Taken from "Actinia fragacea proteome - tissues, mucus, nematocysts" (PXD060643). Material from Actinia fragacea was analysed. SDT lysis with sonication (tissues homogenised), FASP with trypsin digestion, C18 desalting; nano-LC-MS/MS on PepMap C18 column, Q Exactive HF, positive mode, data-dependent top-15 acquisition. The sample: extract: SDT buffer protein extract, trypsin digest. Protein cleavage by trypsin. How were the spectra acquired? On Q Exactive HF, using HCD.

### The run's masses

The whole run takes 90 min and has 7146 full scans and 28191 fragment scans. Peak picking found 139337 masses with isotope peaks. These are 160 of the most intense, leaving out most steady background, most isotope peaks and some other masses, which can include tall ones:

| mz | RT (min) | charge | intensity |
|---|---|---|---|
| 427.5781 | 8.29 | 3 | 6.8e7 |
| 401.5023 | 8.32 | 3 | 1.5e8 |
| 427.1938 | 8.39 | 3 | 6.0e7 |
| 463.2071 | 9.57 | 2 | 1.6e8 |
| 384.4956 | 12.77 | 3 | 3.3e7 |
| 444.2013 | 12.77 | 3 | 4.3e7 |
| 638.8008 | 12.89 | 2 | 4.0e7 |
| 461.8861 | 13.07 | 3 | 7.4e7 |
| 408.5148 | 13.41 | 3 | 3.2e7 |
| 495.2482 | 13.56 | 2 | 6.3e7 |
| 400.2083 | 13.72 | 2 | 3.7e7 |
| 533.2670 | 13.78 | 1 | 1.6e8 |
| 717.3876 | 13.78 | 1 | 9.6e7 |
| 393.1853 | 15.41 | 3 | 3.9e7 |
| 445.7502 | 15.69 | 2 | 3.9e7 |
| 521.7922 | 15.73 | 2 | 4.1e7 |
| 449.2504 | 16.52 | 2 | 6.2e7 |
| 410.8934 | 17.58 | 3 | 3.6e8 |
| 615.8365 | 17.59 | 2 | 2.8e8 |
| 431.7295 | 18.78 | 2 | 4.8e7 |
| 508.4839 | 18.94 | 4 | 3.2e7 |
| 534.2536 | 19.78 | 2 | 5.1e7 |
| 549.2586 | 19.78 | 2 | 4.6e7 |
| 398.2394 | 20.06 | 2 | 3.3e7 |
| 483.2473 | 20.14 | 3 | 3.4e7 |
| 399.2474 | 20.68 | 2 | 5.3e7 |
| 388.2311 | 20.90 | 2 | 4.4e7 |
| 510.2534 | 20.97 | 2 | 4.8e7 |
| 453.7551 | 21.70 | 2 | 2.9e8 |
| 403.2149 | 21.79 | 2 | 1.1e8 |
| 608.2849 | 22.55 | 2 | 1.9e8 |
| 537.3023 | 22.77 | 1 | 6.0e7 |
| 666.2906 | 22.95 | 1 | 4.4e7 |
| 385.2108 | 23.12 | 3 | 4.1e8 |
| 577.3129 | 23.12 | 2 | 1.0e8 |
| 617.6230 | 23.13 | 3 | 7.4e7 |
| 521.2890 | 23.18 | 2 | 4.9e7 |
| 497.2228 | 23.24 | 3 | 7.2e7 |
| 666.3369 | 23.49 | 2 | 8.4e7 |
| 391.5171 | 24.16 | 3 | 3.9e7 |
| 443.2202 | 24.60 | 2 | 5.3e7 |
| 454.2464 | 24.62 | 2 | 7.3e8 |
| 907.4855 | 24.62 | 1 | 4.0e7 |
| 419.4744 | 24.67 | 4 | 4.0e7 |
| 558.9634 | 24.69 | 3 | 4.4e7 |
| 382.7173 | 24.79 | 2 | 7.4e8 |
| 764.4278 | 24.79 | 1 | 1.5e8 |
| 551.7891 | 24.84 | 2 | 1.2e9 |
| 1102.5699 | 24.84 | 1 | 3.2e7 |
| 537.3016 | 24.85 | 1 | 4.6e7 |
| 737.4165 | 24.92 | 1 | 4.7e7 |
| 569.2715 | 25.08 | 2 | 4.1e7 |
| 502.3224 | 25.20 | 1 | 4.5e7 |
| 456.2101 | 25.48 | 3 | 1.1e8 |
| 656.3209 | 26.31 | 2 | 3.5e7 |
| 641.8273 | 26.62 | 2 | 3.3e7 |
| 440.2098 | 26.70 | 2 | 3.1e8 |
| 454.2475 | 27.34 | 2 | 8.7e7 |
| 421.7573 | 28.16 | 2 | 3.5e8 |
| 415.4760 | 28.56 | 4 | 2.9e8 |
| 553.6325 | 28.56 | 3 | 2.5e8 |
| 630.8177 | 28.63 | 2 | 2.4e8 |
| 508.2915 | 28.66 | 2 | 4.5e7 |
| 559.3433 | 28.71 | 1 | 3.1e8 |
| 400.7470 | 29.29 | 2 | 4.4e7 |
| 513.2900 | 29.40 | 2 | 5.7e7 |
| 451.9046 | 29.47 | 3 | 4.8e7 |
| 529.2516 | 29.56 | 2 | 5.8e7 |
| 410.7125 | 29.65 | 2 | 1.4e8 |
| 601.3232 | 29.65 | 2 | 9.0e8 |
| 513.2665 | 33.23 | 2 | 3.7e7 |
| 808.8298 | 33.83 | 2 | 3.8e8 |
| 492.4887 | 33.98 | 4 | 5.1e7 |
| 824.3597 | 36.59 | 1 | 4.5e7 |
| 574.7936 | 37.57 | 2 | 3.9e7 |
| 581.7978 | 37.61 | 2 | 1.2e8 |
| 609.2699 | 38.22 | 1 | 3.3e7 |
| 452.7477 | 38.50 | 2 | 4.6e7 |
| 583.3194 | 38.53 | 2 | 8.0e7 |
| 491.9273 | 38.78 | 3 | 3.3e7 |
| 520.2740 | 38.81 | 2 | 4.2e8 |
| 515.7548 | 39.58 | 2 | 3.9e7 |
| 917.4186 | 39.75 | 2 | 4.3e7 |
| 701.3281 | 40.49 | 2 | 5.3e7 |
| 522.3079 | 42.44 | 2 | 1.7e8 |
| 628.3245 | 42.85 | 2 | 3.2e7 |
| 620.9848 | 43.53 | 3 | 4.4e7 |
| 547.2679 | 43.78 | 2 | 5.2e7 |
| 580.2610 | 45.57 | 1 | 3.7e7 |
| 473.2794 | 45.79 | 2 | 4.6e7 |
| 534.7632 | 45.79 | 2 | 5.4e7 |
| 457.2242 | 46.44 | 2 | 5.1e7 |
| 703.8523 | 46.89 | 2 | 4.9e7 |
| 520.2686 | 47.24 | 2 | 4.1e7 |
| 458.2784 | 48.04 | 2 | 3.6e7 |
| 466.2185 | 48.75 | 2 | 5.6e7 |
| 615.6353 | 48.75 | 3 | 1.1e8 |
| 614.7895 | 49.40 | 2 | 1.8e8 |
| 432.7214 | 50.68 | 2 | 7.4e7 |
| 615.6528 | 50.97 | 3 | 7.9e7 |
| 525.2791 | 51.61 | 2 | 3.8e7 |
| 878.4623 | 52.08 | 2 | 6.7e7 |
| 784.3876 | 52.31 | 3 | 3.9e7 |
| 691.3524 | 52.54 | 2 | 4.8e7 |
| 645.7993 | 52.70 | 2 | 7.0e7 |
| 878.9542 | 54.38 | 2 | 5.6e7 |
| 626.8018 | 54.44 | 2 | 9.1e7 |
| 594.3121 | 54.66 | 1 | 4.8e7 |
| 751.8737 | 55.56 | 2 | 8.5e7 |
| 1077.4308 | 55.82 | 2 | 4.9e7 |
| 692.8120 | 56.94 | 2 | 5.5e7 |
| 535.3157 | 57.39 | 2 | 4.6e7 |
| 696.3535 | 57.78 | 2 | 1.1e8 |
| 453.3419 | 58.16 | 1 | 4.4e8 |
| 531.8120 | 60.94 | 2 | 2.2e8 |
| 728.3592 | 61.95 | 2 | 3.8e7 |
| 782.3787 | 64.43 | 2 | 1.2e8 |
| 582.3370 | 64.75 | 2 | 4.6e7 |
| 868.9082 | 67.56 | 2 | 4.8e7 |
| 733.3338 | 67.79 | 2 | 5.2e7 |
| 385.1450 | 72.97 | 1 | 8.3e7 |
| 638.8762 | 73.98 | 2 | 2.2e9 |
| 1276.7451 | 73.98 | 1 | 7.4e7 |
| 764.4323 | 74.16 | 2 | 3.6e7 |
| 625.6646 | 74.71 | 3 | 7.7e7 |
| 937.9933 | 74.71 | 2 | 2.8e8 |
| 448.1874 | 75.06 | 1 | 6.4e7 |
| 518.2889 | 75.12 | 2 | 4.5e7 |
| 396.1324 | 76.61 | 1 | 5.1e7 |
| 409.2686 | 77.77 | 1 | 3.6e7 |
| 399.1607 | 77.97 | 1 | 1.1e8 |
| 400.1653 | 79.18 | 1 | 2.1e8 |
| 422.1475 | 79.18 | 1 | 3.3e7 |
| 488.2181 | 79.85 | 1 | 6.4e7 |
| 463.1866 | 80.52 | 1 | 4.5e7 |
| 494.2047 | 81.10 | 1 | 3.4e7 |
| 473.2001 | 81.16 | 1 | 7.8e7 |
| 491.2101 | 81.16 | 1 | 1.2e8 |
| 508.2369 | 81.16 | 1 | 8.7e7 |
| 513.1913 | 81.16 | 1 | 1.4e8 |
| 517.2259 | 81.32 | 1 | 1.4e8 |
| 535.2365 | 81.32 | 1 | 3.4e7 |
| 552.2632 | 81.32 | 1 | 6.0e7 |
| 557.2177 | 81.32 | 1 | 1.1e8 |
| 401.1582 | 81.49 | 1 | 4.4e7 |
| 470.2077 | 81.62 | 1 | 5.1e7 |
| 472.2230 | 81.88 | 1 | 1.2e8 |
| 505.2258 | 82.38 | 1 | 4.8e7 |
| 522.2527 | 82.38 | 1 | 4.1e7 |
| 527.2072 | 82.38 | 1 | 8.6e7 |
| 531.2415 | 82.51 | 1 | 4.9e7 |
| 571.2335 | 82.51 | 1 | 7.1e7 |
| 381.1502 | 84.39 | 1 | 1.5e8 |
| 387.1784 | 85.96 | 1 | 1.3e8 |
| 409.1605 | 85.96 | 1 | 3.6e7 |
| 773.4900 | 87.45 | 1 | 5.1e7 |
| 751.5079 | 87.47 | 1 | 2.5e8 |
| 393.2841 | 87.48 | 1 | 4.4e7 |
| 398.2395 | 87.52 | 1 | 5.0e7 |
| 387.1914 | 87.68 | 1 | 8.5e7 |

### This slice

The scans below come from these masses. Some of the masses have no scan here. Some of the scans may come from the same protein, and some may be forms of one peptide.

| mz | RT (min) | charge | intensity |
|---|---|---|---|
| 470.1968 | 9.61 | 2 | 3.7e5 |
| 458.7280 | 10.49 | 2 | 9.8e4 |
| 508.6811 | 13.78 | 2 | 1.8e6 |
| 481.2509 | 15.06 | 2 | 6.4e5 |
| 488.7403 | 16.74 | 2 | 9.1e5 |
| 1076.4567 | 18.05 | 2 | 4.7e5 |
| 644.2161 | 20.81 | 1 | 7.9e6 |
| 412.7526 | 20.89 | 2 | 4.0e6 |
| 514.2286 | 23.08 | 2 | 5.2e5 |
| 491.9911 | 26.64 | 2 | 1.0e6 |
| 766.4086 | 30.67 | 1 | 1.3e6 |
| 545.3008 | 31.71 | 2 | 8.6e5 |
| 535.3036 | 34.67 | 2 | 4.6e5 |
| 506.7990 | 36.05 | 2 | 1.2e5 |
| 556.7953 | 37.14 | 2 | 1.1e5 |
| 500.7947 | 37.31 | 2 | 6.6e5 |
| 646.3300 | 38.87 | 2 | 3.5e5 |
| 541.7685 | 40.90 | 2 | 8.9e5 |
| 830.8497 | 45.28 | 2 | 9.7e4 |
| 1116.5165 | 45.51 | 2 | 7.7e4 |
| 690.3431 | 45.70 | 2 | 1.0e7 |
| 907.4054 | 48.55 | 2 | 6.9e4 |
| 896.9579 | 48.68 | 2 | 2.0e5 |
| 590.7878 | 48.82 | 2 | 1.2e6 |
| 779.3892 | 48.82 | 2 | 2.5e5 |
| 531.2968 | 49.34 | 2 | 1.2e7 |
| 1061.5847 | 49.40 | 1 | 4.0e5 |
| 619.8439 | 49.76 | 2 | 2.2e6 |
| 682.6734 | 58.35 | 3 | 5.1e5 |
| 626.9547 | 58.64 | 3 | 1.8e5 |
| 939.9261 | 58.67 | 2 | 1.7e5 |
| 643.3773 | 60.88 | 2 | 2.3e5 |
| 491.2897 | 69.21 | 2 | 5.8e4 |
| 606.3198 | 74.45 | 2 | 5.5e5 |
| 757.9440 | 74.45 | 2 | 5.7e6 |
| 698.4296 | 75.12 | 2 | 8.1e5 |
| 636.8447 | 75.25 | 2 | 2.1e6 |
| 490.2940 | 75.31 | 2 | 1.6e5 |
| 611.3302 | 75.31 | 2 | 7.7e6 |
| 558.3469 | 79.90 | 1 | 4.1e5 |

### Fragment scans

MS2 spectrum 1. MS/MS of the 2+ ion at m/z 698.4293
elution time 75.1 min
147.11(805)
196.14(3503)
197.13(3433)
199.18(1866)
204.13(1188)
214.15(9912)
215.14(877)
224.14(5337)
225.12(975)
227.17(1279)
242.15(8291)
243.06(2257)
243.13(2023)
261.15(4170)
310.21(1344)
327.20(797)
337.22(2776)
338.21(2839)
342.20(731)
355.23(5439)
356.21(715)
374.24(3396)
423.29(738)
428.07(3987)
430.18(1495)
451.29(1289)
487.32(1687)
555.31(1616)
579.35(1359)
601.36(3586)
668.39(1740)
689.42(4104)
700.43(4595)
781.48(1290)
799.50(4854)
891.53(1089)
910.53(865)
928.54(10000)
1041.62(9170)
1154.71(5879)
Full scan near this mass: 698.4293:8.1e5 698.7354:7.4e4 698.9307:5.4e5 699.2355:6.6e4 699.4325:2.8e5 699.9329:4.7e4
Ions assigned: {"y1 +K": 147.11, "y2 +G": 204.13, "y3 +G": 261.15, "y4 +L": 374.24, "y5 +L": 487.32, "y6 +N": 601.36, "y7 +V": 700.43, "y8 +V": 799.50, "y9 +E": 928.54, "y10 +I": 1041.62, "y11 +I": 1154.71, "b2 +QL": 242.15, "b3 +I": 355.23, "y9-H2O": 910.53, "b2-H2O": 224.14, "b2-NH3": 225.12, "b3-H2O": 337.22, "b3-NH3": 338.21, "b4-NH3": 451.29, "b5-H2O": 579.35, "b8-H2O": 891.53, "a2": 214.15, "precursor-H2O++": 689.42, "LI-CO internal": 199.18, "IE-CO internal": 215.14, "LI internal": 227.17, "IE internal": 243.13, "VNL internal": 327.20, "IEV internal": 342.20, "IIE internal": 356.21}
Best match: QLIIEVVNLLGGK
Conf.: 99%

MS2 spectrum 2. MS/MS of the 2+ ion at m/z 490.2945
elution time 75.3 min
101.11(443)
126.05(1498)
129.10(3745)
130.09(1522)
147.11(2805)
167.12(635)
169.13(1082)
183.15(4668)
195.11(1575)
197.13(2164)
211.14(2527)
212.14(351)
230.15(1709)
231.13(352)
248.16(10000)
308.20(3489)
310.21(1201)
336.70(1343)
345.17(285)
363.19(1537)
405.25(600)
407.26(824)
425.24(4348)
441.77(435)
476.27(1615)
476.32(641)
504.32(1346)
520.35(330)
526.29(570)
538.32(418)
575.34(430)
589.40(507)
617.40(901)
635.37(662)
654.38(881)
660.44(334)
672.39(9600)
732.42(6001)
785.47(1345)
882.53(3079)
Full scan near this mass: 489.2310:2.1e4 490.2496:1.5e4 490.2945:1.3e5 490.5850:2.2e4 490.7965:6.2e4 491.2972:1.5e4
Ions assigned: {"y1 +K": 147.11, "y2 +T": 248.16, "y3 +D": 363.19, "y4 +I": 476.27, "y5 +V": 575.34, "y6 +P": 672.39, "y6++": 336.70, "y7 +L": 785.47, "y8 +P": 882.53, "y8++": 441.77, "b2 +PP": 195.11, "b3 +L": 308.20, "b4 +P": 405.25, "b5 +V": 504.32, "b6 +I": 617.40, "b7 +D": 732.42, "y1-H2O": 129.10, "y1-NH3": 130.09, "y2-H2O": 230.15, "y2-NH3": 231.13, "y3-H2O": 345.17, "y6-H2O": 654.38, "a2": 167.12, "a5": 476.32, "a6": 589.40, "PV-CO internal": 169.13, "PL-CO internal": 183.15, "PV internal": 197.13, "PL internal": 211.14, "LPV internal": 310.21, "PLPV internal": 407.26, "PVID internal": 425.24, "PLPVI internal": 520.35, "PVIDT internal": 526.29, "PLPVID internal": 635.37, "Imm-K": 101.11}
Best match: PPLPVIDTK
Conf.: 99%

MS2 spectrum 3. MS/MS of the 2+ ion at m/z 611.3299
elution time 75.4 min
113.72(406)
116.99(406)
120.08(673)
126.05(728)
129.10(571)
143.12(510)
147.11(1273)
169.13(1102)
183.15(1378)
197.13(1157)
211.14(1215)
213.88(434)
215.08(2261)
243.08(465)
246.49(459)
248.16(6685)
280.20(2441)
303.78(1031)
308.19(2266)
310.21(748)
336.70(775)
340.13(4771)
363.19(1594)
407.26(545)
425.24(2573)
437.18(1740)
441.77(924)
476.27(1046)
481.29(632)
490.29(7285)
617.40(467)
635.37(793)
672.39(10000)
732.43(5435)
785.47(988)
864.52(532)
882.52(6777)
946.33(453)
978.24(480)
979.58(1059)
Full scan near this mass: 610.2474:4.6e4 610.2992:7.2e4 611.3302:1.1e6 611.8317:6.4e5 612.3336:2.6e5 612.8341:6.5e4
Relative to scan 2, the neutral mass is about 242.07 Da heavier. The two peak together, so the shorter may have broken off the longer in the ion source. Recurring here: scan 2's y2, y3, y4, y6, y6++, y7, y8 and y8++. Moved by the same mass: scan 2's b2 to 437.18 (b4 here).
Ions assigned: {"y1 +K": 147.11, "y2 +T": 248.16, "y3 +D": 363.19, "y4 +I": 476.27, "y6 +PV": 672.39, "y6++": 336.70, "y7 +L": 785.47, "y8 +P": 882.52, "y8++": 441.77, "y9 +P": 979.58, "y9++": 490.29, "b2 +C[Pyro-carbamidomethyl]V": 243.08, "b3 +P": 340.13, "b4 +P": 437.18, "y1-H2O": 129.10, "y9-H2O++": 481.29, "a2": 215.08, "VP-CO internal": 169.13, "PL-CO internal": 183.15, "VP internal": 197.13, "PL internal": 211.14, "PPL internal": 308.19, "LPV internal": 310.21, "VPPL internal": 407.26, "PVID internal": 425.24, "PPLPVI internal": 617.40, "PLPVID internal": 635.37}
Best match: C[Pyro-carbamidomethyl]VPPLPVIDTK
Conf.: 75%
Also possible: something unlisted (prob. 25%)

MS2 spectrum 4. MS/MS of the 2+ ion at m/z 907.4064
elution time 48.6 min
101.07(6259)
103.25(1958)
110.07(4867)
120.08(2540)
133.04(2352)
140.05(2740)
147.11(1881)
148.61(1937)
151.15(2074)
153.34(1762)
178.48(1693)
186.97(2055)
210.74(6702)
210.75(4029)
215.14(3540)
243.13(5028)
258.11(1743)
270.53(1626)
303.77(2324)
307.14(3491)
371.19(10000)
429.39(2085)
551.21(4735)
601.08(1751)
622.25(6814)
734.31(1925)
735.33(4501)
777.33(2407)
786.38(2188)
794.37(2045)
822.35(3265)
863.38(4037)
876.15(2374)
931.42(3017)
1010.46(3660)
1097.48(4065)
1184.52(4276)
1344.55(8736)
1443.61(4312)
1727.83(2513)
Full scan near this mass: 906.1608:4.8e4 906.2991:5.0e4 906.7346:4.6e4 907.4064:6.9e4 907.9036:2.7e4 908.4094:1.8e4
Ions assigned: {"y1 +K": 147.11, "y2 +C[Carbamidomethyl]": 307.14, "y4 +DE": 551.21, "y5 +A": 622.25, "y6 +L": 735.33, "y8 +GA": 863.38, "y9 +F": 1010.46, "y10 +S": 1097.48, "y11 +S": 1184.52, "y12 +C[Carbamidomethyl]": 1344.55, "y13 +V": 1443.61, "b2 +LE": 243.13, "b3 +Q": 371.19, "y14-H2O++": 777.33, "a2": 215.14, "EQ internal": 258.11, "Imm-Q": 101.07, "Imm-F": 120.08, "Imm-C(cam)": 133.04}
Best match: LEQVC[Carbamidomethyl]SSFGALADEC[Carbamidomethyl]K
Conf.: 99%

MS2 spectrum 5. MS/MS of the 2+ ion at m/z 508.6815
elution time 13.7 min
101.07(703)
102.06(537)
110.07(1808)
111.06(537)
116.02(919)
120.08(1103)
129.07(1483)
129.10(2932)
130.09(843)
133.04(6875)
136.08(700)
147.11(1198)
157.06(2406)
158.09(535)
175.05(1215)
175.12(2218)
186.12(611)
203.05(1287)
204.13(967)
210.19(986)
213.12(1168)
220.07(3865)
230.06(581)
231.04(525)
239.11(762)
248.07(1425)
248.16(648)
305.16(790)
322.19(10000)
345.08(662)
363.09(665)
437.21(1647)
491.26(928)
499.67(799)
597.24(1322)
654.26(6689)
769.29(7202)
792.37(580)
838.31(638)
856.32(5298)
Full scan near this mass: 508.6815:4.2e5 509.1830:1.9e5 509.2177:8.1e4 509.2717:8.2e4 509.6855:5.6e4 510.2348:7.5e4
Ions assigned: {"y1 +R": 175.12, "y2 +F": 322.19, "y3 +D": 437.21, "y4 +C[Carbamidomethyl]": 597.24, "y5 +G": 654.26, "y6 +D": 769.29, "y7 +S": 856.32, "b2 +C[Carbamidomethyl]S": 248.07, "b3 +D": 363.09, "y1-NH3": 158.09, "y2-NH3": 305.16, "y7-H2O": 838.31, "b2-H2O": 230.06, "b3-H2O": 345.08, "a1": 133.04, "a2": 220.07, "precursor-H2O++": 499.67, "Imm-F": 120.08}
Best match: C[Carbamidomethyl]SDGC[Carbamidomethyl]DFR
Conf.: 99%

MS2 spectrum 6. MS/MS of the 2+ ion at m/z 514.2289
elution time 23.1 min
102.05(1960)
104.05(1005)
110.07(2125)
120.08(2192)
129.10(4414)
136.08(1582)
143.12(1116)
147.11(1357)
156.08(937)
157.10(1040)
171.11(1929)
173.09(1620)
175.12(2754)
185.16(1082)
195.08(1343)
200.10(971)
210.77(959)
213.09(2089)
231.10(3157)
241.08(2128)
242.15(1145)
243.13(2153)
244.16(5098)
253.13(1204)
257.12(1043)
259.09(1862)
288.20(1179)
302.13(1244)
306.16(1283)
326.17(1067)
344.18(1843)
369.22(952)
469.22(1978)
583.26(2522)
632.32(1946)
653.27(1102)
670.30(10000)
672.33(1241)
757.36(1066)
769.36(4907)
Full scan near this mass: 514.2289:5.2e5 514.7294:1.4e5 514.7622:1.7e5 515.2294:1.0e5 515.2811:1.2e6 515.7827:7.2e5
Ions assigned: {"y1 +R": 175.12, "y2 +M": 306.16, "y3 +Y": 469.22, "y4 +N": 583.26, "y5 +S": 670.30, "y6 +V": 769.36, "b2 +EE": 259.09, "y5-NH3": 653.27, "b2-H2O": 241.08, "a1": 102.05, "a2": 231.10, "Imm-M": 104.05, "Imm-Y": 136.08}
Best match: EEVSNYMR
Conf.: 99%

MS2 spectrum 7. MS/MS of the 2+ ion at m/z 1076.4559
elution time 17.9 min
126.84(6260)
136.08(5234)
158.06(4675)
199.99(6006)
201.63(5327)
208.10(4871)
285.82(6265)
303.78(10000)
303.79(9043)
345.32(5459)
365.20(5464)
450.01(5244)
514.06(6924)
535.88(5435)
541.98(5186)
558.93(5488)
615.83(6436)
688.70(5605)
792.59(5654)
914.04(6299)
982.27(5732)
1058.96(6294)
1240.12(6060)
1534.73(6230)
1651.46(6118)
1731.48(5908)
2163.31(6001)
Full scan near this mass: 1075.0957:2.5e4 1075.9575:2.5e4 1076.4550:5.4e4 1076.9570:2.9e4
Ions assigned: no assignments
Best match: not identified

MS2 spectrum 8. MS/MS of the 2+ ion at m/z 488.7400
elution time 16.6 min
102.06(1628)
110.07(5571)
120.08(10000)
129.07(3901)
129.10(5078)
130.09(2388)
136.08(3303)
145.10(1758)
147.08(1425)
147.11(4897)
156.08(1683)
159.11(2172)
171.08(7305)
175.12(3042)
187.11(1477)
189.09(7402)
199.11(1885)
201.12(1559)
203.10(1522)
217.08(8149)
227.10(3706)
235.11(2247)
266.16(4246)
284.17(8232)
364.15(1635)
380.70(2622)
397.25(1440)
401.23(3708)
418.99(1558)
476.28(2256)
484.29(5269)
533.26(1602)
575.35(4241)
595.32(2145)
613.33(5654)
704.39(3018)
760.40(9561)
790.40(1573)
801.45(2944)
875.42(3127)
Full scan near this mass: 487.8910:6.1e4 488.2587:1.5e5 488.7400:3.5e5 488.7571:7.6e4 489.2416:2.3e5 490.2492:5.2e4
Ions assigned: {"y1 +K": 147.11, "y2 +H": 284.17, "y3 +I": 397.25, "y4 +S": 484.29, "y5 +E": 613.33, "y6 +F": 760.40, "y6++": 380.70, "y7 +D": 875.42, "b2 +TD": 217.08, "b3 +F": 364.15, "y1-H2O": 129.10, "y1-NH3": 130.09, "y2-H2O": 266.16, "y5-H2O": 595.32, "a2": 189.09, "SI internal": 201.12, "Imm-E": 102.06, "Imm-H": 110.07, "Imm-F": 120.08}
Best match: TDFESIHK
Conf.: 99%

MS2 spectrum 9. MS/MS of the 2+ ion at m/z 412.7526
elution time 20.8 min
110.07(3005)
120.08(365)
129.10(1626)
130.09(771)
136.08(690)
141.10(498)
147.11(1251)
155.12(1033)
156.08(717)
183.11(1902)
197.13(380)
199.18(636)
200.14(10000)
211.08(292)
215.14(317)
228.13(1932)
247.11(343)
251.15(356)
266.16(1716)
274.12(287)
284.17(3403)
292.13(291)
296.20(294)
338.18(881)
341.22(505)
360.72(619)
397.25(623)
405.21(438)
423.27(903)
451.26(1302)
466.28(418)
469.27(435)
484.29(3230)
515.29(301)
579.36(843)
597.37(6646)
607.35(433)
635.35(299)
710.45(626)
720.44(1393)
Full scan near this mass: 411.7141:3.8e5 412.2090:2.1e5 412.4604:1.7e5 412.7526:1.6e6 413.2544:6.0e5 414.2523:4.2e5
Ions assigned: {"y1 +K": 147.11, "y2 +H": 284.17, "y3 +I": 397.25, "y4 +S": 484.29, "y5 +L": 597.37, "y6 +L": 710.45, "b2 +NL": 228.13, "b3 +L": 341.22, "y1-H2O": 129.10, "y1-NH3": 130.09, "y2-H2O": 266.16, "y4-H2O": 466.28, "y5-H2O": 579.36, "a2": 200.14, "IH internal": 251.15, "SIH internal": 338.18, "LSIH internal": 451.26, "Imm-H": 110.07}
Best match: NLLSIHK
Conf.: 95%

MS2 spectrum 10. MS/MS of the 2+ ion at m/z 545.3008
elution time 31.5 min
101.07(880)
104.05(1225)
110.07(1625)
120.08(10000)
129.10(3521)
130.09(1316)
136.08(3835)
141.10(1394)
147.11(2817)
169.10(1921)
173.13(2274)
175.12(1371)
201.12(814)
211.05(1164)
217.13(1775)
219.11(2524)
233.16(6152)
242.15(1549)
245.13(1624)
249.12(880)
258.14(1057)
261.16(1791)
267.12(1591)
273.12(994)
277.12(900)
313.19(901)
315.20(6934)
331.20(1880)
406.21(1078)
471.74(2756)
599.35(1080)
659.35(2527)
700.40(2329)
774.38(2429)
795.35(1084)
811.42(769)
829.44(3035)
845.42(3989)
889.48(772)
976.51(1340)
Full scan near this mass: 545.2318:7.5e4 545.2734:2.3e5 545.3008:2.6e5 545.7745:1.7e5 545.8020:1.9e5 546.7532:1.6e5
Ions assigned: {"y1 +K": 147.11, "y3 +PA": 315.20, "y6 +GNI": 599.35, "y7 +T": 700.40, "y8 +E": 829.44, "y9 +F": 976.51, "b2 +IF": 261.16, "y1-H2O": 129.10, "y1-NH3": 130.09, "y2-NH3": 201.12, "y8-H2O": 811.42, "a2": 233.16, "PA-CO internal": 141.10, "PA internal": 169.10, "FE-CO internal": 249.12, "TGN internal": 273.12, "FE internal": 277.12, "Imm-F": 120.08}
Best match: IFETGNIPAK
Conf.: 99%

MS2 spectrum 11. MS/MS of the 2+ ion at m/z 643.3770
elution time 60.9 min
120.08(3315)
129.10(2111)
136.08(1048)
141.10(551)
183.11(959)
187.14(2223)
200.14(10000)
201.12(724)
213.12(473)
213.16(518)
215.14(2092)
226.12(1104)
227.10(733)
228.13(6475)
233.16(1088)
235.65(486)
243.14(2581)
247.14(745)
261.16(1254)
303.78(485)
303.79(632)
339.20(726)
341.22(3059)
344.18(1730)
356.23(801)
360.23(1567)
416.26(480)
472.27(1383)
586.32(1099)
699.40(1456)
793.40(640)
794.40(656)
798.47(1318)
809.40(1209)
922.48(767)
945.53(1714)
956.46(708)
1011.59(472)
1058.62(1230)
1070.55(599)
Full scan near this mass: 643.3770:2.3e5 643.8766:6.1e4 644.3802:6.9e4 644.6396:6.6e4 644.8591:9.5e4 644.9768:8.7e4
Ions assigned: {"y3 +PEV": 344.18, "y4 +K": 472.27, "y5 +N": 586.32, "y6 +I": 699.40, "y7 +V": 798.47, "y8 +F": 945.53, "y9 +L": 1058.62, "b2 +NI": 228.13, "b3 +L": 341.22, "a2": 200.14, "VI internal": 213.16, "PE internal": 227.10, "LF-CO internal": 233.16, "NK internal": 243.14, "FV internal": 247.14, "LF internal": 261.16, "INK internal": 356.23, "LFV internal": 360.23, "Imm-F": 120.08}
Best match: NILFVINKPEV
Conf.: 99%

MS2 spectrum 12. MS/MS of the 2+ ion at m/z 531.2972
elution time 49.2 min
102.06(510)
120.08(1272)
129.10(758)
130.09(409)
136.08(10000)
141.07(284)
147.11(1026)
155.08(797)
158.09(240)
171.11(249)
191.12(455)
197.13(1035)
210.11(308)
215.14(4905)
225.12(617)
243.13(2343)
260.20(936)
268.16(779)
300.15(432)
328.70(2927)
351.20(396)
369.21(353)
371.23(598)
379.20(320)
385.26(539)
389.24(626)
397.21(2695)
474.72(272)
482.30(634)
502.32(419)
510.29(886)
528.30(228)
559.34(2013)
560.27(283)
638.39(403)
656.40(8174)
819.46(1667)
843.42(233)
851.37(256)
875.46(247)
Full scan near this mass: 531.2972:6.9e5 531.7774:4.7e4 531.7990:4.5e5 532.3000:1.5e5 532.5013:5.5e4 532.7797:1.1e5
Ions assigned: {"y1 +K": 147.11, "y2 +L": 260.20, "y3 +E": 389.24, "y4 +L": 502.32, "y5 +G": 559.34, "y6 +P": 656.40, "y6++": 328.70, "y7 +Y": 819.46, "b2 +EL": 243.13, "b5 +YPG": 560.27, "y1-H2O": 129.10, "y1-NH3": 130.09, "y3-H2O": 371.23, "y6-H2O": 638.39, "b2-H2O": 225.12, "a1": 102.06, "a2": 215.14, "PG internal": 155.08, "GL internal": 171.11, "PGL internal": 268.16, "GLE internal": 300.15, "PGLE internal": 397.21, "PGLEL internal": 510.29, "Imm-Y": 136.08}
Best match: ELYPGLELK
Conf.: 99%

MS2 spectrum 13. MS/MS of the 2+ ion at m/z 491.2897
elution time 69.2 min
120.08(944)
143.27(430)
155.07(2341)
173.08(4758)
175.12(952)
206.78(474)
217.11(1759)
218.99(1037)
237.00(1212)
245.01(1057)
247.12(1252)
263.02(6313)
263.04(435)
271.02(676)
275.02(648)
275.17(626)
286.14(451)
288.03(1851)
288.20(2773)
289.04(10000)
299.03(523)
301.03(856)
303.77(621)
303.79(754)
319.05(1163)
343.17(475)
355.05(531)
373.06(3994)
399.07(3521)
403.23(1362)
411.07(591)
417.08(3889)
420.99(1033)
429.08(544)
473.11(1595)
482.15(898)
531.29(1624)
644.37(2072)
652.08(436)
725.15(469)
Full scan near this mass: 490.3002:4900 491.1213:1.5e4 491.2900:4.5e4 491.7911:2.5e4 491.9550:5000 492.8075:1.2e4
Ions assigned: {"y1 +R": 175.12, "y2 +I": 288.20, "y3 +D": 403.23, "y4 +Q": 531.29, "y5 +L": 644.37}
Best match: [Gln->pyro-Glu]-QLILQDIR
Conf.: 90%

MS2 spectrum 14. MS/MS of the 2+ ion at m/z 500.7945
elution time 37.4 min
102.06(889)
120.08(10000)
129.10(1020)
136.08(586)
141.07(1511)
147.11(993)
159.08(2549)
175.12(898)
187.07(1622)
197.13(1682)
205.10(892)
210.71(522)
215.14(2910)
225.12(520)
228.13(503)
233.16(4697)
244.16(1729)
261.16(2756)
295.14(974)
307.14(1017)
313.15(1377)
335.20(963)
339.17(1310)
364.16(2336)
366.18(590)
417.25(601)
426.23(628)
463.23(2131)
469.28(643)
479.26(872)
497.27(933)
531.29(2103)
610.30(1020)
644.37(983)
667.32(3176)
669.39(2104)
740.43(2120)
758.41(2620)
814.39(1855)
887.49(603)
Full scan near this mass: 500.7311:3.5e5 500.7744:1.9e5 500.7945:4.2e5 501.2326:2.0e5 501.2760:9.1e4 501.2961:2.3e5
Ions assigned: {"y1 +K": 147.11, "y2 +P": 244.16, "y6": 669.39, "y6++": 335.20, "y7 +A": 740.43, "y8 +F": 887.49, "b2 +LF": 261.16, "y1-H2O": 129.10, "a2": 233.16, "PNT-H2O internal": 295.14, "PNT internal": 313.15, "PNTI internal": 426.23, "Imm-F": 120.08}
Best match: LFAPNTIPK
Conf.: 99%
Further peaks fit a co-eluting peptide: GEFGFVGC[Carbamidomethyl]K, 2+, precursor 500.73. Ions: b2 187.07, y2 307.14, y3 364.16, y4 463.23, y5 610.30, y6 667.32, y7 814.39

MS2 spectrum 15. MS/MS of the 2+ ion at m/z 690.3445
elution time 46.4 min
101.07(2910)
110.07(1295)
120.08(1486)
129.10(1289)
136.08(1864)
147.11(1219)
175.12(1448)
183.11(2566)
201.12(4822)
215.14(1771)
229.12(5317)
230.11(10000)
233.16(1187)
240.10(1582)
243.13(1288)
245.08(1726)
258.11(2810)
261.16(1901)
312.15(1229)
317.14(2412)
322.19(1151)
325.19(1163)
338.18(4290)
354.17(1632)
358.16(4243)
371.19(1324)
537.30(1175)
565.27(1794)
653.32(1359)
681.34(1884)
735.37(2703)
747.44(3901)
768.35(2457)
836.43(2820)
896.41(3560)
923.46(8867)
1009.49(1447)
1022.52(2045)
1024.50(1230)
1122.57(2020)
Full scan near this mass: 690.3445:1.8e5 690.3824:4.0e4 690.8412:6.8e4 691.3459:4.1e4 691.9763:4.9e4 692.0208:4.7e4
Ions assigned: {"y1 +R": 175.12, "y2 +Y": 338.18, "y5 +SLD": 653.32, "y6 +D": 768.35, "y7 +Q": 896.41, "y8 +L": 1009.49, "y9 +L": 1122.57, "b2 +QE": 258.11, "b3 +L": 371.19, "b2-H2O": 240.10, "b3-NH3": 354.17, "b9-H2O": 1024.50, "a1": 101.07, "a2": 230.11, "precursor-H2O++": 681.34, "SL-H2O internal": 183.11, "SL internal": 201.12, "EL-CO internal": 215.14, "LD internal": 229.12, "EL internal": 243.13, "Imm-Y": 136.08}
Best match: QELLQDSLDYR
Conf.: 99%

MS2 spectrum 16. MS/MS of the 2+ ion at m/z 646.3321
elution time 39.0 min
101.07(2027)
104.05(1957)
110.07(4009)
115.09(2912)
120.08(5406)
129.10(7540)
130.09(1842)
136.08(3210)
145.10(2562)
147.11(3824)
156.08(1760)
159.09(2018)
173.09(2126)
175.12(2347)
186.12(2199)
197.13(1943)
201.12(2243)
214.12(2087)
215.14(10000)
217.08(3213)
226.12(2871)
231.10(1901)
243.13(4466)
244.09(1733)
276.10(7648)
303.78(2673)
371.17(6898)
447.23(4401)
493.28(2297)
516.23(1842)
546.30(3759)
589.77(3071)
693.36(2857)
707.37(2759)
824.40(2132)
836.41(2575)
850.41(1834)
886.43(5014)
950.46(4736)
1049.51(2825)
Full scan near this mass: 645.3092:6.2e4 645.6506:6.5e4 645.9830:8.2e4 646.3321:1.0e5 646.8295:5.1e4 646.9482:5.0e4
Ions assigned: {"y1 +K": 147.11, "y4 +QAF": 493.28, "y6 +DV": 707.37, "y7 +E": 836.41, "y8 +N": 950.46, "y9 +V": 1049.51, "b2 +EI": 243.13, "y1-H2O": 129.10, "y1-NH3": 130.09, "a2": 215.14, "Imm-Q": 101.07, "Imm-F": 120.08}
Best match: EIVNEDVQAFK
Conf.: 99%

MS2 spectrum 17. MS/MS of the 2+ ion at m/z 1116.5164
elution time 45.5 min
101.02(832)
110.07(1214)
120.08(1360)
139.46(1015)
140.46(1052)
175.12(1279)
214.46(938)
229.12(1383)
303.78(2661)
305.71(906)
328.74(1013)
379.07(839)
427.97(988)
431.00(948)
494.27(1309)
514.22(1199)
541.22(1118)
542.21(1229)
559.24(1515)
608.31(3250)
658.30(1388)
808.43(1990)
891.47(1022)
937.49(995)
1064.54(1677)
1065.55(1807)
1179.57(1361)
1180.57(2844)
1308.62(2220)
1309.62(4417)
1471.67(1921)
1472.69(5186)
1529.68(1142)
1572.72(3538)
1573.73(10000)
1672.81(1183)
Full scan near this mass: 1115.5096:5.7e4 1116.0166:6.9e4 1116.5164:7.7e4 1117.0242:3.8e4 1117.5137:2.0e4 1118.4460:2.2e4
Ions assigned: no assignments
Best match: unknown

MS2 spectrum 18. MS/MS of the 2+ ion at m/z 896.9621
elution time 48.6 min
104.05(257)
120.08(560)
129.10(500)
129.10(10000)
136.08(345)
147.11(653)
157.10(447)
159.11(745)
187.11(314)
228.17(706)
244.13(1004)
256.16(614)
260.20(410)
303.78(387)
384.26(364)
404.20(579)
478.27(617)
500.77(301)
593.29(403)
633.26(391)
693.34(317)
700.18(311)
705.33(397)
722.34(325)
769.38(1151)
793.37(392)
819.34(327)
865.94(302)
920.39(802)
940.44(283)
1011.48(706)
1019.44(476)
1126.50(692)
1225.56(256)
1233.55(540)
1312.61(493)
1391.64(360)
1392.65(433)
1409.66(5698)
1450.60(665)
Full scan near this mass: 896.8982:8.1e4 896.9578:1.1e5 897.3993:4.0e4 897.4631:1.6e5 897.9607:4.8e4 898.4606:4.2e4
Ions assigned: no assignments
Best match: no confident match

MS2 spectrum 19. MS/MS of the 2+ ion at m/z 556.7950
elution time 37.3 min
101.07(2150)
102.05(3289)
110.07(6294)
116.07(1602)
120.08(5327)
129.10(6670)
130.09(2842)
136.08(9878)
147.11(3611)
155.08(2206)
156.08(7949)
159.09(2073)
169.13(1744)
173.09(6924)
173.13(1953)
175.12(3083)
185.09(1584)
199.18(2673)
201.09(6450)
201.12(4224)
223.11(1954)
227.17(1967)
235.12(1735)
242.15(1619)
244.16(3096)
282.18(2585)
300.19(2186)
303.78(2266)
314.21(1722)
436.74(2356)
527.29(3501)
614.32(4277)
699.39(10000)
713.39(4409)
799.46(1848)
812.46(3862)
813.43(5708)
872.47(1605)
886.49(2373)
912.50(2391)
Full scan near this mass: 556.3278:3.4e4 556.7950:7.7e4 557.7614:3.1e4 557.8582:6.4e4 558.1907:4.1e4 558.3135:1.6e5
Ions assigned: no assignments
Best match: unassigned

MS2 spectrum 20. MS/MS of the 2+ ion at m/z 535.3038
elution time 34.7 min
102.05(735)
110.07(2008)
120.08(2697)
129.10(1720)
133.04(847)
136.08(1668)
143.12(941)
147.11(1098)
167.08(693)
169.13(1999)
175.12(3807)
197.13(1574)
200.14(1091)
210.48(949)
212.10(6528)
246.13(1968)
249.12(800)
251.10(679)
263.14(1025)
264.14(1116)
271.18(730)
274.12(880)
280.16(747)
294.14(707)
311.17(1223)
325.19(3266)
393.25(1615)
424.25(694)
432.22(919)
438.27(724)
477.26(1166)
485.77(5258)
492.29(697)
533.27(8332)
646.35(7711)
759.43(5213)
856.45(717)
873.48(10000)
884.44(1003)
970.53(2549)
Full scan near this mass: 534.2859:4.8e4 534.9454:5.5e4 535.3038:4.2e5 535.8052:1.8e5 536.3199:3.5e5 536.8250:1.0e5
Ions assigned: {"y1 +R": 175.12, "y3 +QE": 432.22, "y4 +T": 533.27, "y5 +L": 646.35, "y6 +L": 759.43, "y7 +N": 873.48, "y8 +P": 970.53, "y8++": 485.77, "b2 +VP": 197.13, "b3 +N": 311.17, "b4 +L": 424.25, "y7-NH3": 856.45, "y8-NH3++": 477.26, "b3-NH3": 294.14, "a2": 169.13, "PN internal": 212.10, "PNL internal": 325.19, "PNLL internal": 438.27, "Imm-E": 102.05}
Best match: VPNLLTQER
Conf.: 99%

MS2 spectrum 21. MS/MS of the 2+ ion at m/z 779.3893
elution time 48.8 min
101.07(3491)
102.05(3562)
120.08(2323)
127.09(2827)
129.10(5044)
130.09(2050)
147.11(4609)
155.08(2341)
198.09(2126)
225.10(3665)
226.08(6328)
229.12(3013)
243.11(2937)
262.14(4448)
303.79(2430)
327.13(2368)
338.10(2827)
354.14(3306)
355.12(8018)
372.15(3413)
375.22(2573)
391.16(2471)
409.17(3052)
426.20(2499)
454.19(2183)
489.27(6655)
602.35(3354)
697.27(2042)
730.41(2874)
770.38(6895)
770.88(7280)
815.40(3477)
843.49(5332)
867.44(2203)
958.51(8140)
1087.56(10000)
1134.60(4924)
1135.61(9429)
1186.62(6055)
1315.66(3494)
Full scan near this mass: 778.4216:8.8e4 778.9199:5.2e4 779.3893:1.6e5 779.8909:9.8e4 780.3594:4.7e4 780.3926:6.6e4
Ions assigned: {"y1 +K": 147.11, "y2 +D": 262.14, "y3 +L": 375.22, "y4 +N": 489.27, "y5 +L": 602.35, "y6 +Q": 730.41, "y7 +L": 843.49, "y8 +D": 958.51, "y9 +E": 1087.56, "y10 +V": 1186.62, "y11 +E": 1315.66, "b2 +QN": 243.11, "b3 +E": 372.15, "y1-H2O": 129.10, "y1-NH3": 130.09, "b2-H2O": 225.10, "b2-NH3": 226.08, "b3-H2O": 354.14, "b3-NH3": 355.12, "b4-NH3": 454.19, "b6-H2O": 697.27, "a1": 101.07, "precursor-H2O++": 770.38, "precursor-NH3++": 770.88, "EV internal": 229.12, "Imm-E": 102.05}
Best match: QNEVEDLQLNLDK
Conf.: 99%

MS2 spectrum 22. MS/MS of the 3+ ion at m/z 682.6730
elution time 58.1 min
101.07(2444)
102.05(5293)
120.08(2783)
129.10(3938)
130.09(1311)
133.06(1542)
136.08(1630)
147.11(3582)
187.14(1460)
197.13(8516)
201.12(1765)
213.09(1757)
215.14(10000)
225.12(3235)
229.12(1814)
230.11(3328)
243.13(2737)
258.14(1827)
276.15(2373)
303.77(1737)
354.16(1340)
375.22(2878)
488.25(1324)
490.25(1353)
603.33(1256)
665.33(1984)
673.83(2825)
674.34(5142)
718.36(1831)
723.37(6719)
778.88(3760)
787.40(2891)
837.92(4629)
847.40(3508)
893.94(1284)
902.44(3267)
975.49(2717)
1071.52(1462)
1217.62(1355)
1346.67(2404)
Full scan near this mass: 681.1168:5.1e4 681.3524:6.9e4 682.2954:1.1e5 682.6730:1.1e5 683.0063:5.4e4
Ions assigned: {"y1 +K": 147.11, "y2 +E": 276.15, "y3 +V": 375.22, "y4 +D": 490.25, "y5 +L": 603.33, "y6 +D": 718.36, "y7 +E": 847.40, "y8 +K": 975.49, "y8++": 488.25, "y10 +EL": 1217.62, "y11 +E": 1346.67, "y11++": 673.83, "y12++ +V": 723.37, "y13++ +Q": 787.40, "y14++ +T": 837.92, "y15++ +E": 902.44, "b2 +EL": 243.13, "b9": 1071.52, "b13++": 778.88, "y1-H2O": 129.10, "y1-NH3": 130.09, "y2-H2O": 258.14, "y11-NH3++": 665.33, "y15-NH3++": 893.94, "b2-H2O": 225.12, "b3-H2O": 354.16, "a1": 102.05, "a2": 215.14, "VE-CO internal": 201.12, "VE internal": 229.12, "TQ internal": 230.11, "Imm-Q": 101.07}
Best match: ELETQVEELKEDLDVEK
Conf.: 99%

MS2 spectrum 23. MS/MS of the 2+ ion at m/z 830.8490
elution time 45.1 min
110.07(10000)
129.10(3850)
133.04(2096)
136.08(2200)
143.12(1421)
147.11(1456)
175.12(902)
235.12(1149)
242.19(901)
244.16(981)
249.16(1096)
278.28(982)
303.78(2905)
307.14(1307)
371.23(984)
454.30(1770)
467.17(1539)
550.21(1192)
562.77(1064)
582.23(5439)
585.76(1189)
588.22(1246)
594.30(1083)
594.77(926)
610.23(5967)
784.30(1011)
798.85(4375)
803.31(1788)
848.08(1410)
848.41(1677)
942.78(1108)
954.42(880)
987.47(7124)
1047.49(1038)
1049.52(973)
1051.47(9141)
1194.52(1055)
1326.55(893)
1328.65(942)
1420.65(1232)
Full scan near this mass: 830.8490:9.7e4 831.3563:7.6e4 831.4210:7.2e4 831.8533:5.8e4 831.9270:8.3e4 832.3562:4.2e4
Ions assigned: {"y1 +K": 147.11, "y2 +C[Carbamidomethyl]": 307.14, "y3 +C[Carbamidomethyl]": 467.17, "y6 +GLM[Oxidation]": 784.30, "y8 +GL": 954.42, "y9 +P": 1051.47, "y10++ +H": 594.77, "b5": 610.23, "b10": 1047.49, "b11 +M[Oxidation]": 1194.52, "y1-H2O": 129.10, "y4-CH4SO": 550.21, "y9-CH4SO": 987.47, "y10-CH4SO++": 562.77, "a5": 582.23, "precursor-CH4SO++": 798.85, "Imm-H": 110.07, "Imm-C(cam)": 133.04}
Best match: C[Pyro-carbamidomethyl]SELHPGLGLM[Oxidation]C[Carbamidomethyl]C[Carbamidomethyl]K
Conf.: 70%
Also possible: something unlisted (prob. 30%)

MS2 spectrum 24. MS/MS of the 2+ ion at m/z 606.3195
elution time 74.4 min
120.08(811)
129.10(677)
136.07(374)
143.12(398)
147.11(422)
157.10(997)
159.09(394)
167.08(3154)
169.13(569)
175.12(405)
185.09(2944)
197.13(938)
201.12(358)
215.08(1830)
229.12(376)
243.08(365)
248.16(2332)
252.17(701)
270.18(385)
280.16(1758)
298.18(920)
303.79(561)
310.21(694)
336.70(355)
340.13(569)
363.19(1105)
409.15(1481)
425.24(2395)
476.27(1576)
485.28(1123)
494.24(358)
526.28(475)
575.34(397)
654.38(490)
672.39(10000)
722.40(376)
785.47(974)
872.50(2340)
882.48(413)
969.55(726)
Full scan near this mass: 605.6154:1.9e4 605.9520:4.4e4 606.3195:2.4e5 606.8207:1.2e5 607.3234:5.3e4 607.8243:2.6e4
Ions assigned: {"y1 +K": 147.11, "y2 +T": 248.16, "y3 +D": 363.19, "y4 +I": 476.27, "y5 +V": 575.34, "y6 +P": 672.39, "y6++": 336.70, "y7 +L": 785.47, "y8 +S": 872.50, "y9 +P": 969.55, "y9++": 485.28, "b2 +C[Pyro-carbamidomethyl]V": 243.08, "b3 +P": 340.13, "y1-H2O": 129.10, "y6-H2O": 654.38, "b4-H2O": 409.15, "a2": 215.08, "PS-CO internal": 157.10, "PS-H2O internal": 167.08, "VP-CO internal": 169.13, "PS internal": 185.09, "VP internal": 197.13, "SL internal": 201.12, "ID internal": 229.12, "PSL-H2O internal": 280.16, "PSL internal": 298.18, "LPV internal": 310.21, "PVID internal": 425.24, "PVIDT internal": 526.28}
Best match: C[Pyro-carbamidomethyl]VPSLPVIDTK
Conf.: 75%
Also possible: something unlisted (prob. 25%)

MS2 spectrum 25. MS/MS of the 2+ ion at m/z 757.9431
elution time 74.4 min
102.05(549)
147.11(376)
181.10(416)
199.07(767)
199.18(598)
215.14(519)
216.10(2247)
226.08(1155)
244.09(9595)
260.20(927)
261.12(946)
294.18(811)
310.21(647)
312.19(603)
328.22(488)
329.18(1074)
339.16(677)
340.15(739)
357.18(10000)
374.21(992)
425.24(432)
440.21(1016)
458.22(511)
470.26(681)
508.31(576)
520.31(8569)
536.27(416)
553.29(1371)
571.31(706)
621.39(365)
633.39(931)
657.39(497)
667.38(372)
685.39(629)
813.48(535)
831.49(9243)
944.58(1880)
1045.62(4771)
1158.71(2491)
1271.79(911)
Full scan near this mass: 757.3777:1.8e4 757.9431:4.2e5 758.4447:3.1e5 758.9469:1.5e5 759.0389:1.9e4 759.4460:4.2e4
Ions assigned: no assignments
Best match: unknown

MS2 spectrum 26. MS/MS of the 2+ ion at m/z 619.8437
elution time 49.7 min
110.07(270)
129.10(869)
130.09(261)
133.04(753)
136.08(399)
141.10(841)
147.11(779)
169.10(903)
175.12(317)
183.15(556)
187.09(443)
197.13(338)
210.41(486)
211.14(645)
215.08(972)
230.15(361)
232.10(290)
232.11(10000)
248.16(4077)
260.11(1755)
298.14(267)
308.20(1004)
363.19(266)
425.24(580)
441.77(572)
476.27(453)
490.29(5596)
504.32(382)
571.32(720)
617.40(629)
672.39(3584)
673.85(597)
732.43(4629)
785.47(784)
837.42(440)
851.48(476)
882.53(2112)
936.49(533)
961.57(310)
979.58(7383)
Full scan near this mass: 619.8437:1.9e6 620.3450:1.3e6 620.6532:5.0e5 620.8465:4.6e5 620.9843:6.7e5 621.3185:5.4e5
Against scan 2, the neutral mass is about 259.10 Da heavier. Shared peaks include that scan's y1, y2, y3, y4, y6, y7, y8 and y8++.
Ions assigned: {"y1 +K": 147.11, "y2 +T": 248.16, "y3 +D": 363.19, "y4 +I": 476.27, "y6 +PV": 672.39, "y7 +L": 785.47, "y8 +P": 882.53, "y8++": 441.77, "y9 +P": 979.58, "y9++": 490.29, "b2 +C[Carbamidomethyl]V": 260.11, "y1-H2O": 129.10, "y1-NH3": 130.09, "y2-H2O": 230.15, "y9-H2O": 961.57, "a1": 133.04, "a2": 232.11, "PL-CO internal": 183.15, "VP internal": 197.13, "PL internal": 211.14, "PPL internal": 308.20, "PVID internal": 425.24, "PPLPV internal": 504.32, "PPLPVI internal": 617.40}
Best match: C[Carbamidomethyl]VPPLPVIDTK
Conf.: 99%

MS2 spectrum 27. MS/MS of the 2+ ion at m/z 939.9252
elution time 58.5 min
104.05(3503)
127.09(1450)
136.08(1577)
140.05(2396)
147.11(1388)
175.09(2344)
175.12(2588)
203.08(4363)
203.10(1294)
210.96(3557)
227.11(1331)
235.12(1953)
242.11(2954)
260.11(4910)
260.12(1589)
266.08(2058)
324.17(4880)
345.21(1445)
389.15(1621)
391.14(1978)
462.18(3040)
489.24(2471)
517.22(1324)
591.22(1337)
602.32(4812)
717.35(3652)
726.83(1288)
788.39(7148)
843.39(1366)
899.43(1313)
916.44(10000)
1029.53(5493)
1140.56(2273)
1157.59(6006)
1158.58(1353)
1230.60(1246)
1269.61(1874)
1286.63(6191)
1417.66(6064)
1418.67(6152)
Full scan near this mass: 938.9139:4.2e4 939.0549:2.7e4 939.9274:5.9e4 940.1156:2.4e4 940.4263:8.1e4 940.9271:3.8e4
Ions assigned: {"y1 +R": 175.12, "y4 +NAE": 489.24, "y5 +L": 602.32, "y6 +D": 717.35, "y7 +A": 788.39, "y8 +Q": 916.44, "y9 +L": 1029.53, "y10 +Q": 1157.59, "y11 +E": 1286.63, "y12 +M": 1417.66, "b2 +AM": 203.08, "b4 +MQ": 462.18, "y8-NH3": 899.43, "y10-NH3": 1140.56, "y11-NH3": 1269.61, "a2": 175.09, "MQ internal": 260.11, "QME internal": 389.15, "MMQ internal": 391.14, "Imm-M": 104.05, "y12 isotope": 1418.67}
Best match: AMMQMEQLQADLNAER
Conf.: 99%

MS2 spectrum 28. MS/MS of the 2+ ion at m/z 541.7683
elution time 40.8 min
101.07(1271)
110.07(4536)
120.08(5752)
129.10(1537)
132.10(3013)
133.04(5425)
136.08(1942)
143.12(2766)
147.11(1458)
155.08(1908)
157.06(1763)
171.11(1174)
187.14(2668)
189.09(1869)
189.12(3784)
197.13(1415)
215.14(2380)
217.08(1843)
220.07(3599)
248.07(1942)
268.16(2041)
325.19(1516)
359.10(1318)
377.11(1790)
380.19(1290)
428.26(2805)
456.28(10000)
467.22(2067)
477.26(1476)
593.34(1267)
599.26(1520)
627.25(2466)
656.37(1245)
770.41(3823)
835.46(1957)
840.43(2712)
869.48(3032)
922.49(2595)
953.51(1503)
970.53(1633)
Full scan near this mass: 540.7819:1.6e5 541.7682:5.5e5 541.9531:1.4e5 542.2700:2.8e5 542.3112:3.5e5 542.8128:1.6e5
Ions assigned: {"y1 +L": 132.10, "y2 +G": 189.12, "y5 +PGL": 456.28, "y6 +H": 593.34, "y8 +EL": 835.46, "y9 +S": 922.49, "b2 +C[Carbamidomethyl]S": 248.07, "b3 +E": 377.11, "b5 +LH": 627.25, "y2-H2O": 171.11, "b3-H2O": 359.10, "a1": 133.04, "a2": 220.07, "a5": 599.26, "PG internal": 155.08, "SE-CO internal": 189.09, "SE internal": 217.08, "PGL internal": 268.16, "PGLG internal": 325.19, "ELH internal": 380.19, "SELH internal": 467.22, "Imm-H": 110.07}
Best match: C[Carbamidomethyl]SELHPGLGL
Conf.: 99%

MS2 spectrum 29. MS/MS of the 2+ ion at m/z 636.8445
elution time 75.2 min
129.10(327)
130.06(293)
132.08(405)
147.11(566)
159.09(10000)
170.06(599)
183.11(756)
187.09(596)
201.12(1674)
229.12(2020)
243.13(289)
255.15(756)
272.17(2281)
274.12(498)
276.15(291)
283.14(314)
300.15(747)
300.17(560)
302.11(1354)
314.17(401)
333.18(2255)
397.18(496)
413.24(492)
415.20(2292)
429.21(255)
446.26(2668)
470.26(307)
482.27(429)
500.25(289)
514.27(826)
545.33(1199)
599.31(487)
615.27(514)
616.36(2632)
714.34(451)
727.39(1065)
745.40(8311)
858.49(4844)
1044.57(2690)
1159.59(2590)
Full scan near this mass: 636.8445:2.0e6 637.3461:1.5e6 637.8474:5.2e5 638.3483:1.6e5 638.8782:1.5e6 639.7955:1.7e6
Ions assigned: {"y1 +K": 147.11, "y2 +E": 276.15, "y3 +G": 333.18, "y4 +L": 446.26, "y5 +V": 545.33, "y6 +A": 616.36, "y7 +E": 745.40, "y8 +I": 858.49, "y9 +W": 1044.57, "y10 +D": 1159.59, "b2 +ID": 229.12, "b3 +W": 415.20, "y1-H2O": 129.10, "y6-NH3++": 300.17, "y7-H2O": 727.39, "y9-NH3++": 514.27, "b3-H2O": 397.18, "a2": 201.12, "IE internal": 243.13, "DW-CO internal": 274.12, "EAV internal": 300.15, "DW internal": 302.11, "IEA internal": 314.17, "IEAV internal": 413.24, "WIE internal": 429.21, "WIEA internal": 500.25, "Imm-W": 159.09}
Best match: IDWIEAVLGEK
Conf.: 99%

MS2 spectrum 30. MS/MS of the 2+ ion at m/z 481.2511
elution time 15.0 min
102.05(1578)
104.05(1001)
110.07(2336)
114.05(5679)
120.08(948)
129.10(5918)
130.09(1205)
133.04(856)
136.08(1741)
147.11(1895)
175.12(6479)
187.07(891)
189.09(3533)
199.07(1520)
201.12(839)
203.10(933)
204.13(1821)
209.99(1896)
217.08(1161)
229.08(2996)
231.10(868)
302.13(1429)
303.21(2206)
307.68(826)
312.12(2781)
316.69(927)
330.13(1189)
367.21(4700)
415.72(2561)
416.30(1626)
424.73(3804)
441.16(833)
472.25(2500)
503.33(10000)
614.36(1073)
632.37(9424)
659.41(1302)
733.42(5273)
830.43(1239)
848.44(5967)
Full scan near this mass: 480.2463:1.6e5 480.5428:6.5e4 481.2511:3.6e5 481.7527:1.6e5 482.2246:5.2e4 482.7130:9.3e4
Ions assigned: {"y1 +R": 175.12, "y2 +K": 303.21, "y3 +I": 416.30, "y4 +S": 503.33, "y5 +E": 632.37, "y5++": 316.69, "y6 +T": 733.42, "y6++": 367.21, "y7 +D": 848.44, "y7++": 424.73, "b1 +[Acetyl]-A": 114.05, "b2 +D": 229.08, "b3 +T": 330.13, "y5-H2O": 614.36, "y5-H2O++": 307.68, "y7-H2O": 830.43, "y7-H2O++": 415.72, "b3-H2O": 312.12, "b4-H2O": 441.16, "a3": 302.13, "precursor-H2O++": 472.25, "DT-CO internal": 189.09, "DT-H2O internal": 199.07, "SI internal": 201.12, "TE-CO internal": 203.10, "DT internal": 217.08, "TE internal": 231.10, "Imm-E": 102.05}
Best match: [Acetyl]-ADTESIKR
Conf.: 99%

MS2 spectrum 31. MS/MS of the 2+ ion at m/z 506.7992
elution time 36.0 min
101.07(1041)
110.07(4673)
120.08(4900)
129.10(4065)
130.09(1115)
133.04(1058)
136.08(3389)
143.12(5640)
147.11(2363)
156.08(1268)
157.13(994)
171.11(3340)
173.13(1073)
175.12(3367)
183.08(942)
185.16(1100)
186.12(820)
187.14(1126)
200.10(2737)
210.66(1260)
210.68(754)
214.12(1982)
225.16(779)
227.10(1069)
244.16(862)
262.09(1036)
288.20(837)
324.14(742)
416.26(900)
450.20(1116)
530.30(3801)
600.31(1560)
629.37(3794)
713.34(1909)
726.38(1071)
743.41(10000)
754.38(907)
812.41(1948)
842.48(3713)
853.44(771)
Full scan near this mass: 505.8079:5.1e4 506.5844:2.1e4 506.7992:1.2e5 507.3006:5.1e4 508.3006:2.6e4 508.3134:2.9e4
Ions assigned: {"y1 +R": 175.12, "y2 +L": 288.20, "y3 +Q": 416.26, "y4 +N": 530.30, "y5 +V": 629.37, "y6 +N": 743.41, "y7 +V": 842.48, "b2 +GL": 171.11, "y6-NH3": 726.38, "a2": 143.12, "VN-CO internal": 186.12, "VN internal": 214.12, "Imm-Q": 101.07}
Best match: GLVNVNQLR
Conf.: 99%

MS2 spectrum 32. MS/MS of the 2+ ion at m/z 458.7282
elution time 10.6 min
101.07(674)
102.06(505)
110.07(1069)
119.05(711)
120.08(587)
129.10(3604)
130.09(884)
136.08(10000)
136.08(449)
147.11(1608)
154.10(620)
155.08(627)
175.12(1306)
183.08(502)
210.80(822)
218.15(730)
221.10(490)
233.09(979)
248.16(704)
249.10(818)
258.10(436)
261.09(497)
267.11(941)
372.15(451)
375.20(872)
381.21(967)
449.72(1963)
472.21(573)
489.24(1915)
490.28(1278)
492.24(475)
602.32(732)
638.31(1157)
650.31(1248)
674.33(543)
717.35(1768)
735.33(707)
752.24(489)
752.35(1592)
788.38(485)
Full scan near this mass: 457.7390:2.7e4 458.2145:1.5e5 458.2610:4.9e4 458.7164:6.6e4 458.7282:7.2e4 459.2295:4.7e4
Relative to scan 27, this peptide measures about 962.39 Da lighter. Shared peaks include that scan's y1, y4, y5, y6 and y7.
Ions assigned: {"y1 +R": 175.12, "y3 +AE": 375.20, "y4 +N": 489.24, "y5 +L": 602.32, "y6 +D": 717.35, "y7 +A": 788.38, "y4-NH3": 472.21, "b2-NH3": 183.08, "a1": 101.07, "precursor-H2O++": 449.72, "Imm-E": 102.06}
Best match: QADLNAER
Conf.: 99%

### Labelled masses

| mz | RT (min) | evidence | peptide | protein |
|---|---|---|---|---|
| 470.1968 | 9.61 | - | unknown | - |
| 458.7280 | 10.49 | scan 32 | QADLNAER | Myosin-10-like (A0A6P8J216) |
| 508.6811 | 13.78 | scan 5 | C[Carbamidomethyl]SDGC[Carbamidomethyl]DFR | Uncharacterized protein LOC116308182 (A0A6P8J442) |
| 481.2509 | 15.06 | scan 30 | [Acetyl]-ADTESIKR | Uncharacterized protein LOC116303982 (A0A6P8IRA4) |
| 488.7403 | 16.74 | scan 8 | TDFESIHK | Uncharacterized protein LOC116303982 (A0A6P8IRA4) |
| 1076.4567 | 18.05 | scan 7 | unknown | - |
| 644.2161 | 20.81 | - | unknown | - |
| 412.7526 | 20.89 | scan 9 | NLLSIHK | Endothelin-converting enzyme 2-like (A0A6P8HWH2) |
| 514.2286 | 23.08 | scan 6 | EEVSNYMR | peptidylprolyl isomerase (A0A6P8HK74) |
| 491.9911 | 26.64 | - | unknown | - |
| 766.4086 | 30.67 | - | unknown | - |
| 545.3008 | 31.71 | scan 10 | IFETGNIPAK | Endothelin-converting enzyme 2-like (A0A6P8HWH2) |
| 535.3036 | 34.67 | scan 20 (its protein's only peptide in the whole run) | VPNLLTQER | hydroxyisourate hydrolase (A0A6P8I8T9) (rests on one peptide) |
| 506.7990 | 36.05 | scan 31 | GLVNVNQLR | Uncharacterized protein LOC116303199 (A0A6P8IQL5) |
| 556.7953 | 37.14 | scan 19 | unknown | - |
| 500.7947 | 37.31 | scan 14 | LFAPNTIPK | Endothelin-converting enzyme 2-like (A0A6P8HWH2) |
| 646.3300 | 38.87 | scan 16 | EIVNEDVQAFK | Endothelin-converting enzyme 1-like (A0A6P8ICM8) |
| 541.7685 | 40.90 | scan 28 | C[Carbamidomethyl]SELHPGLGL | Uncharacterized protein LOC116308182 (A0A6P8J442) |
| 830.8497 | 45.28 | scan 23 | C[Pyro-carbamidomethyl]SELHPGLGLM[Oxidation]C[Carbamidomethyl]C[Carbamidomethyl]K (uncertain) | Uncharacterized protein LOC116308182 (A0A6P8J442), if the peptide is right |
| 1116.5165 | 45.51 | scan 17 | unknown | - |
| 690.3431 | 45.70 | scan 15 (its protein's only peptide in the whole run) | QELLQDSLDYR | Alpha-taxilin-like (A0A6P8GYW7) (rests on one peptide) |
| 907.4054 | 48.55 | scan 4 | LEQVC[Carbamidomethyl]SSFGALADEC[Carbamidomethyl]K | Prosaposin-like (A0A6P8I3B0) |
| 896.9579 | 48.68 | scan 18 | unknown | - |
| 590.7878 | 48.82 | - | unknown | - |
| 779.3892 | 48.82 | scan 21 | QNEVEDLQLNLDK | Myosin-10-like (A0A6P8J216) |
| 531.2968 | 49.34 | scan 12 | ELYPGLELK | Uncharacterized protein LOC116308182 (A0A6P8J442) |
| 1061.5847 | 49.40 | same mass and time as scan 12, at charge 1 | ELYPGLELK | Uncharacterized protein LOC116308182 (A0A6P8J442) |
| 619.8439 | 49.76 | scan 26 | C[Carbamidomethyl]VPPLPVIDTK | Uncharacterized protein LOC116308182 (A0A6P8J442) |
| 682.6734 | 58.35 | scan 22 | ELETQVEELKEDLDVEK | Myosin-10-like (A0A6P8J216) |
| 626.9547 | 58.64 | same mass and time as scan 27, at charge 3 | AMMQMEQLQADLNAER | Myosin-10-like (A0A6P8J216) |
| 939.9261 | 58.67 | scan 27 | AMMQMEQLQADLNAER | Myosin-10-like (A0A6P8J216) |
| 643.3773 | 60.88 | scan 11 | NILFVINKPEV | Nascent polypeptide-associated complex subunit alpha-like (A0A6P8ICY4) |
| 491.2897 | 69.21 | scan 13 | [Gln->pyro-Glu]-QLILQDIR | Endothelin-converting enzyme 1-like (A0A6P8ICM8) |
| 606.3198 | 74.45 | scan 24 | C[Pyro-carbamidomethyl]VPSLPVIDTK (uncertain) | Uncharacterized protein LOC116308182 (A0A6P8J442), if the peptide is right |
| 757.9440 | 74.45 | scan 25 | unknown | - |
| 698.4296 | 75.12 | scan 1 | QLIIEVVNLLGGK | Endothelin-converting enzyme 2-like (A0A6P8HWH2) |
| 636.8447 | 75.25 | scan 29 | IDWIEAVLGEK | Transgelin (A0A6P8HBT5) |
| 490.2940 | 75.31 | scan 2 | PPLPVIDTK | Uncharacterized protein LOC116308182 (A0A6P8J442) |
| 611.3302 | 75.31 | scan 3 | C[Pyro-carbamidomethyl]VPPLPVIDTK (uncertain) | Uncharacterized protein LOC116308182 (A0A6P8J442), if the peptide is right |
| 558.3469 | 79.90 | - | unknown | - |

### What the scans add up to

- Scans 1, 9, 10 and 14: 4 peptides of Endothelin-converting enzyme 2-like (LOC116293611, A0A6P8HWH2, Actinia tenebrosa). These scans cover residues 157-166, 223-229, 278-290 and 347-355 of its 530 residues.
- Scans 2, 5, 12, 26 and 28: 5 peptides of Uncharacterized protein LOC116308182 (LOC116308182, A0A6P8J442, Actinia tenebrosa). These scans cover residues 138-145, 189-197, 207-217 and 304-313 of its 597 residues. Scans 3, 23 and 24 may belong here too.
- Scans 8 and 30: 2 peptides of Uncharacterized protein LOC116303982 (LOC116303982, A0A6P8IRA4, Actinia tenebrosa). These scans cover residues 2-9 and 144-151 of its 193 residues.
- Scans 13 and 16: 2 peptides of Endothelin-converting enzyme 1-like (LOC116299028, A0A6P8ICM8, Actinia tenebrosa). These scans cover residues 418-428 and 498-505 of its 736 residues.
- Scans 21, 22, 27 and 32: 4 peptides of Myosin-10-like (LOC116307794, A0A6P8J216, Actinia tenebrosa). These scans cover residues 1103-1119, 1414-1426 and 1750-1765 of its 1961 residues.